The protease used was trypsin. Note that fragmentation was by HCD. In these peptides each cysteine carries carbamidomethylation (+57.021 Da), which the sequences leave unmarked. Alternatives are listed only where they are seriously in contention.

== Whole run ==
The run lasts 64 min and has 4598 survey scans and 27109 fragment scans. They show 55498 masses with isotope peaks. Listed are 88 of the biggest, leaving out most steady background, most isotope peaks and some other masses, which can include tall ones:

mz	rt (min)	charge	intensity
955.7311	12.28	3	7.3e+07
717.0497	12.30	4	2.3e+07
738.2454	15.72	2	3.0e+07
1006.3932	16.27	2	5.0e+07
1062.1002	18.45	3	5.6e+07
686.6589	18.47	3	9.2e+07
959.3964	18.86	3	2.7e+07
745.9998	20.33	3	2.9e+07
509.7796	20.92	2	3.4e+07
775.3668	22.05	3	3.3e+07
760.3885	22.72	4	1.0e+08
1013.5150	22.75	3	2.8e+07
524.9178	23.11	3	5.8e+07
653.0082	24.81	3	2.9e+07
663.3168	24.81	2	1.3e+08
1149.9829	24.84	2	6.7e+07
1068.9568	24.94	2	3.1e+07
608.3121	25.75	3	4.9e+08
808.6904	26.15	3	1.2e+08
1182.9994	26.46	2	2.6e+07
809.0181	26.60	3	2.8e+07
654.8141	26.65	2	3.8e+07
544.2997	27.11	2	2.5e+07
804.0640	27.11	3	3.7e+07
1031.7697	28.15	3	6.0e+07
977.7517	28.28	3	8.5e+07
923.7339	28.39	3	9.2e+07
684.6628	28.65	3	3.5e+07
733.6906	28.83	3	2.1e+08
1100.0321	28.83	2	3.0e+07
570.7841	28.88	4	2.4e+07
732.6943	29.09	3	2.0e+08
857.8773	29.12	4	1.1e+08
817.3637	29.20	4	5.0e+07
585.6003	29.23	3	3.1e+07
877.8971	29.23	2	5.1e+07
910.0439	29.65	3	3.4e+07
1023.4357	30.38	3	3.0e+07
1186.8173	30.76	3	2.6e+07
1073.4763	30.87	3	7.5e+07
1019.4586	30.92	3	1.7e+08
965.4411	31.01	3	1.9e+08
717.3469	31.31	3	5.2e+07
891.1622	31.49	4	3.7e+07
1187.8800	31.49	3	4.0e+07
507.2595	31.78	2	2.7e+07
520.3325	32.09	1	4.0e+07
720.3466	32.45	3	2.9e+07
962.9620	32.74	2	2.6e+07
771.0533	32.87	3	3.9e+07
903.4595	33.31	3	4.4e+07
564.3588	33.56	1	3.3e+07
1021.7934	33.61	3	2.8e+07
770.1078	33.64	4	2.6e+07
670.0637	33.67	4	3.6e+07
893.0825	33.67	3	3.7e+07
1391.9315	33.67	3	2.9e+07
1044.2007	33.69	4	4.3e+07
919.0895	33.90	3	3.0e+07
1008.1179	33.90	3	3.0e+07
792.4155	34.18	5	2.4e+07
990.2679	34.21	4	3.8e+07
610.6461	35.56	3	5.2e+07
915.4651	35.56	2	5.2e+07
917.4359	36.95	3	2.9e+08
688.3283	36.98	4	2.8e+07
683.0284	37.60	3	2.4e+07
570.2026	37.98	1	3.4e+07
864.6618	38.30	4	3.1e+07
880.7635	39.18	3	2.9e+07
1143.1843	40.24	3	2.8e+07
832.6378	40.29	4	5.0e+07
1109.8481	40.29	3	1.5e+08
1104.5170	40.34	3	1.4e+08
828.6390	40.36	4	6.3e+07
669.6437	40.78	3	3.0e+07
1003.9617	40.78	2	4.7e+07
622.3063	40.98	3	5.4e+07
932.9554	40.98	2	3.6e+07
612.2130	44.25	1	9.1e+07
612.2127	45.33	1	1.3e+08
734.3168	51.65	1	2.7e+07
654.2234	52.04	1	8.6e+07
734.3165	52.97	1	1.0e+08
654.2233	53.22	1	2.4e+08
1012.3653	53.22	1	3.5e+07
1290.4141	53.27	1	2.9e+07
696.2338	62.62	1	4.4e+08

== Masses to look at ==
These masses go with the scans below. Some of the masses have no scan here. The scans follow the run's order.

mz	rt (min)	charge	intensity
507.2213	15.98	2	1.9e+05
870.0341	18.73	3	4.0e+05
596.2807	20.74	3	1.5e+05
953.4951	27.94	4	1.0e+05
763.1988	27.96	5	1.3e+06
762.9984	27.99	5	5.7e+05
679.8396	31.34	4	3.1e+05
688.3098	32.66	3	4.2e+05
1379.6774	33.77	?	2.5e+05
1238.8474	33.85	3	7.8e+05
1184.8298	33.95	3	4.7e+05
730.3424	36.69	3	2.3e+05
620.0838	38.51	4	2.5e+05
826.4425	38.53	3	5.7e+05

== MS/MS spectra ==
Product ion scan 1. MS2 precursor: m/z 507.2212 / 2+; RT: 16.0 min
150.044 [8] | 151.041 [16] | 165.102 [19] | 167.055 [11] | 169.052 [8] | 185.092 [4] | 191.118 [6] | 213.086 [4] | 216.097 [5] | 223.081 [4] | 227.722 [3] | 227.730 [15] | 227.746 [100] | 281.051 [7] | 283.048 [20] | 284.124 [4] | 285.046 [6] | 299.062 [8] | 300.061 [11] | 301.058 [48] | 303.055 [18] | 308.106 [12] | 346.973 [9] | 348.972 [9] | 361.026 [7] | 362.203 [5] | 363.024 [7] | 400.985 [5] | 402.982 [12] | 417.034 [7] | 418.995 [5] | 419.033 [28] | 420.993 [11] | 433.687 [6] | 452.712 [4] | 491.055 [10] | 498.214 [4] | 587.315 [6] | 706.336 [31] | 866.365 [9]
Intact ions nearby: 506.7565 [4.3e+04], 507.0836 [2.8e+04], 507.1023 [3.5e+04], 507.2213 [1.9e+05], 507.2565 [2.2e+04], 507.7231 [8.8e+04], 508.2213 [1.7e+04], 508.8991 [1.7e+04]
Explained peaks:
y3	362.203
y6	706.336
y7	866.365
y7^2+	433.687
b2	308.106
p-H2O^2+	498.214
Rank 1: FCTNESQK, probability 0.90

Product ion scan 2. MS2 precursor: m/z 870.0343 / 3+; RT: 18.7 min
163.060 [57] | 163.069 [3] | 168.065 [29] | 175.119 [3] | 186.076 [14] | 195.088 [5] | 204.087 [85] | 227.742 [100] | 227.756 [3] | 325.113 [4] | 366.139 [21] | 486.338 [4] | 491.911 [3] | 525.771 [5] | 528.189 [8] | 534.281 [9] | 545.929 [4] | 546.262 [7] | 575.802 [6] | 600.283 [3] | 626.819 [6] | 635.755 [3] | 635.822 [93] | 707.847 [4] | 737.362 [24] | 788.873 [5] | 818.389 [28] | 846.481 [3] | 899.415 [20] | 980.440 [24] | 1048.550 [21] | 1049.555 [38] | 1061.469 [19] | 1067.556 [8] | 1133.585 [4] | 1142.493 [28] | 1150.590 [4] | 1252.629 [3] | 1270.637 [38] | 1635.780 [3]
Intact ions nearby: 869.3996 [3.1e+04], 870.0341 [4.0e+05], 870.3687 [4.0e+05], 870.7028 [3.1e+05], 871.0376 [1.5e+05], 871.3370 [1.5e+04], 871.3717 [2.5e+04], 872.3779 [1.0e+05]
Explained peaks:
y1	175.119
y4	486.338
b2	195.088
HexNAc-2H2O	168.065
HexNAc-H2O	186.076
HexNAc	204.087
HexHexNAc	366.139
Y2^3+	491.911
Hex2HexNAc	528.189
Y0^2+	534.281
Y3^3+	545.929
Y1^2+	635.822
Y2^2+	737.362
Y3^2+	818.389
Y4^2+	899.415
Y5^2+	980.440
Y0	1067.556
Y1	1270.637
Y3	1635.780
Y3^3+ isotope	546.262
Rank 1: HGNASDVVLR, glycosylated (about 1541 Da of glycan, composition uncertain), probability 0.90

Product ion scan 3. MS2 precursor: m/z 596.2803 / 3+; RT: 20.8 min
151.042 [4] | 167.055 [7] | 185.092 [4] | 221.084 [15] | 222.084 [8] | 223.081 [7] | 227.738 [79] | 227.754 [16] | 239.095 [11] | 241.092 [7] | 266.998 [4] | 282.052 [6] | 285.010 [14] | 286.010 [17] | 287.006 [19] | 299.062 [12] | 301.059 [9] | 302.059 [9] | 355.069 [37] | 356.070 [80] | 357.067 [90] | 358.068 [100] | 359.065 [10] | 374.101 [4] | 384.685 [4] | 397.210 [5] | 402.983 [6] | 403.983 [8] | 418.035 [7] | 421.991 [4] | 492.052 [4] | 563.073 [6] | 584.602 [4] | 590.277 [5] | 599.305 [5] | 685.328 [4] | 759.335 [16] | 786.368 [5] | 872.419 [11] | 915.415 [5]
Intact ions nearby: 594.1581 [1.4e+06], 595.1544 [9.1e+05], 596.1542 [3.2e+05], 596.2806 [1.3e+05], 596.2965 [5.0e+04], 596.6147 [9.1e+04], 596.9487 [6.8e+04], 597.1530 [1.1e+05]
Explained peaks:
y3	397.210
y5	599.305
y6	759.335
y7	872.419
b7	685.328
b8	786.368
b9	915.415
b8-H2O^2+	384.685
p-H2O^3+	590.277
Rank 1: KENAGGQTEICTTYSK, probability 0.90

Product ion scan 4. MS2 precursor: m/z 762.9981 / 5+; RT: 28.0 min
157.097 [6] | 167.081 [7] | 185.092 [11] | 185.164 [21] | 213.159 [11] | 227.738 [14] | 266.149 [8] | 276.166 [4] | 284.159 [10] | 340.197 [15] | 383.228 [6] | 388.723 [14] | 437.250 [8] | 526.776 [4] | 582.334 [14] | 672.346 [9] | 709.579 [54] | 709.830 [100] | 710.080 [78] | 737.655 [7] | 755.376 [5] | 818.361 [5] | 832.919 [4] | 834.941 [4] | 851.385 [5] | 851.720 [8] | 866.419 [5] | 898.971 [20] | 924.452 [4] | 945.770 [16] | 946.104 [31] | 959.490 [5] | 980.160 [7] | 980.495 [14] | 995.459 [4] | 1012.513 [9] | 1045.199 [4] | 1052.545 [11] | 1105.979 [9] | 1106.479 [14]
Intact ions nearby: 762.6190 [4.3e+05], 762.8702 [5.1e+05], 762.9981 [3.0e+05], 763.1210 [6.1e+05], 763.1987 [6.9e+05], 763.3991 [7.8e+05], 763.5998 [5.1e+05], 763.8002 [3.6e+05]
Explained peaks:
y7	755.376
y10	1052.545
y10^2+	526.776
y16^2+	832.919
y19^2+	959.490
y20^3+	672.346
y28^3+	980.160
y29^3+	1012.513
b5	582.334
b6^2+	340.197
b7^2+	388.723
b8^2+	437.250
b15^2+	834.941
b16^2+	898.971
y28^3+ isotope	980.495
Rank 1: TNRPLPPPPSQRPTEQPPGVGQVQEAPSIGVNNSHK, probability 0.90

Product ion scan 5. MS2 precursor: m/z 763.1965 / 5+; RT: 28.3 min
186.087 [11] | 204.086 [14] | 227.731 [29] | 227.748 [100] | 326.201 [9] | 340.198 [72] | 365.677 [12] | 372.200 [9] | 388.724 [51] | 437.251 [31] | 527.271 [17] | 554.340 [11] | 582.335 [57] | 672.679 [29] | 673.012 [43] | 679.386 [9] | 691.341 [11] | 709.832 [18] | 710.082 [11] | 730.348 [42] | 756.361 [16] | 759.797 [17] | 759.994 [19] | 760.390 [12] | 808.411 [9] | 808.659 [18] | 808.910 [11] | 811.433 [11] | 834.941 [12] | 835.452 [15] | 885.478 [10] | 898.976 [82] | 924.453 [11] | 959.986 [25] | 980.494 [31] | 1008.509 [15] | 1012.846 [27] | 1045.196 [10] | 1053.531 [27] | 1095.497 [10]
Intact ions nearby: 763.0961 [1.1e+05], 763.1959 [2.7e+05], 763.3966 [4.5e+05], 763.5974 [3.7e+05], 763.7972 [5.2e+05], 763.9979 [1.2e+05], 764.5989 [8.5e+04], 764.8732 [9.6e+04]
Explained peaks:
y7	756.361
y10	1053.531
y10^2+	527.271
y13^2+	691.341
y19^2+	959.986
y20^2+	1008.509
y20^3+	672.679
y28^3+	980.494
y29^3+	1012.846
y30^3+	1045.196
b3	372.200
b5	582.335
b6	679.386
b6^2+	340.198
b7^2+	388.724
b8^2+	437.251
b15^2+	834.941
b16^2+	898.976
a5	554.340
p-NH3^5+	759.797
int GQ	186.087
y20^3+ isotope	673.012
p-NH3^5+ isotope	759.994
Rank 1: TNRPLPPPPSQRPTEQPPGVGQVQEAPSIGVNN(+0.98)SHK, probability 0.45; else TNRPLPPPPSQRPTEQPPGVGQVQEAPSIGVN(+0.98)NSHK, probability 0.40; else other, probability 0.15

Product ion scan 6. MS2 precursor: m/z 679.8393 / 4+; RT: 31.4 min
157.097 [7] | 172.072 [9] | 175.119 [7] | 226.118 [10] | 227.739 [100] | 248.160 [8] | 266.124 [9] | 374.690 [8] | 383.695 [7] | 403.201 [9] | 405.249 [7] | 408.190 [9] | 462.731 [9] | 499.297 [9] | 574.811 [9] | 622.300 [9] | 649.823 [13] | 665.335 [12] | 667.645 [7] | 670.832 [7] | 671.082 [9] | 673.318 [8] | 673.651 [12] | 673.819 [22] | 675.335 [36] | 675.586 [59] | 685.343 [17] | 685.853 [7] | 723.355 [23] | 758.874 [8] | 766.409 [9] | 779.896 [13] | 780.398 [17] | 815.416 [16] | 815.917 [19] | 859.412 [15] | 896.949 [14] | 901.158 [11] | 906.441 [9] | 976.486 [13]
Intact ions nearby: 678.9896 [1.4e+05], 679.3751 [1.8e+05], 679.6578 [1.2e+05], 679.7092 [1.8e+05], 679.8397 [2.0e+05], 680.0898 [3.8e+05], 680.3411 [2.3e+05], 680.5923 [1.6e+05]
Explained peaks:
y2	248.160
y3	408.190
y12^2+	673.819
y13^2+	723.355
y14^2+	779.896
y15^2+	815.416
y16^2+	896.949
b2	266.124
b6	665.335
b7^2+	383.695
b9^2+	462.731
b13^2+	685.853
b7-H2O^2+	374.690
b8-H2O^2+	403.201
b9-H2O	906.441
p-H2O^4+	675.335
p-NH3^4+	675.586
int VG	157.097
y14^2+ isotope	780.398
y15^2+ isotope	815.917
Rank 1: HQTLGQTGTYALVGSNHSLTEICTK, probability 0.90

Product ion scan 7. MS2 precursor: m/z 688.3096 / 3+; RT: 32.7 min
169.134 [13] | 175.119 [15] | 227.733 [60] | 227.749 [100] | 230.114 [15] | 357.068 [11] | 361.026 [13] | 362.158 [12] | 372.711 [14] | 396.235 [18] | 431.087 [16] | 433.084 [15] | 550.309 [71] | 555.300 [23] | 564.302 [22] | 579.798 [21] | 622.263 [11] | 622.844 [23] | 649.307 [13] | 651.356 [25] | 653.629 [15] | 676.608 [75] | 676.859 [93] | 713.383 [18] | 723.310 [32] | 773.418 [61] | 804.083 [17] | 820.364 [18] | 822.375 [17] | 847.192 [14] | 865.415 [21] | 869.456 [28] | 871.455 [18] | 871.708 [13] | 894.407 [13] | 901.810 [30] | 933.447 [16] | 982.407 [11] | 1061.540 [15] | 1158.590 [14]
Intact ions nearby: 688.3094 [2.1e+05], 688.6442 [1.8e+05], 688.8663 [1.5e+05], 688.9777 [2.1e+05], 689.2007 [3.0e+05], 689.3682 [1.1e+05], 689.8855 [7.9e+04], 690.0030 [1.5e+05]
Explained peaks:
y5	622.263
y6	723.310
y6^2+	362.158
y7	822.375
y8	982.407
b7	820.364
b8	933.447
Rank 1: LYGHGYEIFCVTCNNSK via the M+1 peak, probability 0.90

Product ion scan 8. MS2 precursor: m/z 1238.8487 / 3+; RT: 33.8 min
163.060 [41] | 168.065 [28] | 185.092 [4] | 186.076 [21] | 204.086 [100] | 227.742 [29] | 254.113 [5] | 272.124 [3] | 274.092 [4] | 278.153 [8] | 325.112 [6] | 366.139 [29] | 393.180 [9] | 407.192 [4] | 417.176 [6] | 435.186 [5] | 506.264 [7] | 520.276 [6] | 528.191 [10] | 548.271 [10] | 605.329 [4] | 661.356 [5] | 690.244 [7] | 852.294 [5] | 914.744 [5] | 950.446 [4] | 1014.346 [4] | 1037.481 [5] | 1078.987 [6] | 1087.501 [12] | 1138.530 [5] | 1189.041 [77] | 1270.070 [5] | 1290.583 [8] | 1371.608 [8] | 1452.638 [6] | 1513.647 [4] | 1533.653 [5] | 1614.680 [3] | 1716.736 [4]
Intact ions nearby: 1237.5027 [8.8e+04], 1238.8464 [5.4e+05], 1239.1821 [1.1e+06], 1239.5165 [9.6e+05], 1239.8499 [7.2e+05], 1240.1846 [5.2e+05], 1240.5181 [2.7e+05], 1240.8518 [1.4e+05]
Explained peaks:
y2	278.153
y3	393.180
y4	506.264
y5	605.329
y8	950.446
y9	1037.481
y10	1138.530
y13	1513.647
b2	185.092
b3	272.124
b4	435.186
b5	548.271
b6	661.356
b3-H2O	254.113
b4-H2O	417.176
a4	407.192
a5	520.276
HexNAc-2H2O	168.065
HexNAc-H2O	186.076
HexNAc	204.086
HexHexNAc	366.139
Hex2HexNAc	528.191
Y3^3+	914.744
Y0^2+	1087.501
Y1^2+	1189.041
Y2^2+	1290.583
Y3^2+	1371.608
Y4^2+	1452.638
Y5^2+	1533.653
Rank 1: SPSYIICNTTSSEEVLDMK carrying about 1541 Da of N-glycan of unsettled composition, probability 0.90

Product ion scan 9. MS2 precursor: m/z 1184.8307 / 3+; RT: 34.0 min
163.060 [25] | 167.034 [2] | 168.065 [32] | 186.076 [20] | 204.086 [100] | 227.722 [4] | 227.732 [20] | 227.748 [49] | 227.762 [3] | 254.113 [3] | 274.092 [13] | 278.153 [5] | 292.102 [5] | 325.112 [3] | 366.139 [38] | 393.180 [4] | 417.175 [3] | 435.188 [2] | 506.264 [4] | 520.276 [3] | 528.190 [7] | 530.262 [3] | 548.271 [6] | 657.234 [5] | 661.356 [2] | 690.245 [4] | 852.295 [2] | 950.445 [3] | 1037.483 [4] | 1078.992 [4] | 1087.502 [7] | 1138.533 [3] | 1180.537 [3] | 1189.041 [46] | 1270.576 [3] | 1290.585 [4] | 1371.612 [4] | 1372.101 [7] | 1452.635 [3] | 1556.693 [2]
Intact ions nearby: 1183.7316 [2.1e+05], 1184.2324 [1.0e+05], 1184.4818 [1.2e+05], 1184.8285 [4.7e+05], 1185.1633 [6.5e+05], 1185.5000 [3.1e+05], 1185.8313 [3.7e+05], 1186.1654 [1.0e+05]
Explained peaks:
y2	278.153
y3	393.180
y4	506.264
y8	950.445
y9	1037.483
y10	1138.533
b4	435.188
b5	548.271
b6	661.356
b3-H2O	254.113
b4-H2O	417.175
b5-H2O	530.262
a5	520.276
HexNAc-2H2O	168.065
HexNAc-H2O	186.076
HexNAc	204.086
HexHexNAc	366.139
Hex2HexNAc	528.190
Y0^2+	1087.502
Y1^2+	1189.041
Y2^2+	1290.585
Y3^2+	1371.612
Y4^2+	1452.635
Rank 1: SPSYIICNTTSSEEVLDMK plus an N-glycan near 1378 Da; its composition is open, probability 0.90

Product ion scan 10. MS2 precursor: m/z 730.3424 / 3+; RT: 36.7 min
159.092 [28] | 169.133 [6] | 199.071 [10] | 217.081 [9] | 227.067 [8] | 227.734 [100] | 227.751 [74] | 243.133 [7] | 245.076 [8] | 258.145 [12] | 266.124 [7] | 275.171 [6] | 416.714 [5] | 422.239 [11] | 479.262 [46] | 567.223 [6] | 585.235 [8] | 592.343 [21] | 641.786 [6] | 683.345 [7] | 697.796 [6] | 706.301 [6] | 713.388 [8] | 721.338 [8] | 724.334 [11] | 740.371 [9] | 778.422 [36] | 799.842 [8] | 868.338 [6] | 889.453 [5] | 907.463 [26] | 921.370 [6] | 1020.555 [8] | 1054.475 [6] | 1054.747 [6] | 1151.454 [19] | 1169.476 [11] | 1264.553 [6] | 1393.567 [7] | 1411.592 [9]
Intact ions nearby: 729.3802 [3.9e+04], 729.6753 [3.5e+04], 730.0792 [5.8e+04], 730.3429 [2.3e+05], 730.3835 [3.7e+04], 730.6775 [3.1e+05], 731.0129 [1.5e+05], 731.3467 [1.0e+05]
Explained peaks:
y2	275.171
y3	422.239
y4	479.262
y5	592.343
y6	778.422
y7	907.463
y8	1020.555
b2	245.076
b8	868.338
b11	1169.476
b11^2+	585.235
b12^2+	641.786
b13	1411.592
b13^2+	706.301
y2-NH3	258.145
y7-H2O	889.453
b2-H2O	227.067
b9-H2O	921.370
b11-H2O	1151.454
b12-H2O	1264.553
b13-H2O	1393.567
b13-NH3^2+	697.796
a2	217.081
p-H2O^3+	724.334
int EI	243.133
int HQ	266.124
imm(W)	159.092
Rank 1: EDESAAHQATEIEWLGFQK, probability 0.99

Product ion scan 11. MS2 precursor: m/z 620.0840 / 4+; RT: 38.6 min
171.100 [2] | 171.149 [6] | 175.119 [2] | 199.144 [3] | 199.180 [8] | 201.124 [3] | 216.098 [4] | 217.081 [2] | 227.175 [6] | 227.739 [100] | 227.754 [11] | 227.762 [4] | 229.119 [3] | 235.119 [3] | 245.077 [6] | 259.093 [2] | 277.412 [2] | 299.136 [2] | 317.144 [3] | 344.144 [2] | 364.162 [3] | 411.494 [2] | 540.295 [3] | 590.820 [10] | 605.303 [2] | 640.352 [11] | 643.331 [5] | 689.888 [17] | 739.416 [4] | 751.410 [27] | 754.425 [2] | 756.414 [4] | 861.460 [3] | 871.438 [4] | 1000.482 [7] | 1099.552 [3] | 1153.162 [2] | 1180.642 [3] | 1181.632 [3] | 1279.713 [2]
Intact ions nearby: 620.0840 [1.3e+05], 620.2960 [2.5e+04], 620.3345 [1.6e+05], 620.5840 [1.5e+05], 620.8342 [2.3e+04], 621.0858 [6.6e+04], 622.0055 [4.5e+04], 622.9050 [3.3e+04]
Explained peaks:
y6	751.410
y9^2+	540.295
y10	1180.642
y10^2+	590.820
y11^2+	640.352
y12^2+	689.888
y13^2+	739.416
y15^2+	861.460
b2	227.175
b6	643.331
b7	756.414
b8	871.438
b9	1000.482
b10	1099.552
a2	199.180
int VV-CO	171.149
int VV	199.144
int VT	201.124
int TN	216.098
int ES	217.081
int ID	229.119
int PH	235.119
int DE	245.077
int EE	259.093
int TNT-H2O	299.136
int TNT	317.144
int DEV	344.144
int PHE	364.162
int PHEIQ	605.303
Rank 1: LIEESAIDEVVVTNTIPHEIQK, probability 0.90

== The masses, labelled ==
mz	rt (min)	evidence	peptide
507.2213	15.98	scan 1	FCTNESQK
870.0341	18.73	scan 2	HGNASDVVLR plus an N-glycan near 1541 Da; its composition is open
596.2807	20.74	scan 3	KENAGGQTEICTTYSK
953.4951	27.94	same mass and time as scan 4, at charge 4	TNRPLPPPPSQRPTEQPPGVGQVQEAPSIGVNNSHK
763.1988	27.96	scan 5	TNRPLPPPPSQRPTEQPPGVGQVQEAPSIGVNN(+0.98)SHK (site uncertain)
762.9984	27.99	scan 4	TNRPLPPPPSQRPTEQPPGVGQVQEAPSIGVNNSHK
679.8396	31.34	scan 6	HQTLGQTGTYALVGSNHSLTEICTK
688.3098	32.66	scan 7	LYGHGYEIFCVTCNNSK via the M+1 peak
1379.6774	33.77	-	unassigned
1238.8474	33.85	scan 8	SPSYIICNTTSSEEVLDMK plus an N-glycan near 1541 Da; its composition is open
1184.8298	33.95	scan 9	SPSYIICNTTSSEEVLDMK with an N-glycan of about 1378 Da, composition not settled
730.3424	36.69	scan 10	EDESAAHQATEIEWLGFQK
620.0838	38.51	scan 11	LIEESAIDEVVVTNTIPHEIQK
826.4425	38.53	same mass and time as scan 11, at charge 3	LIEESAIDEVVVTNTIPHEIQK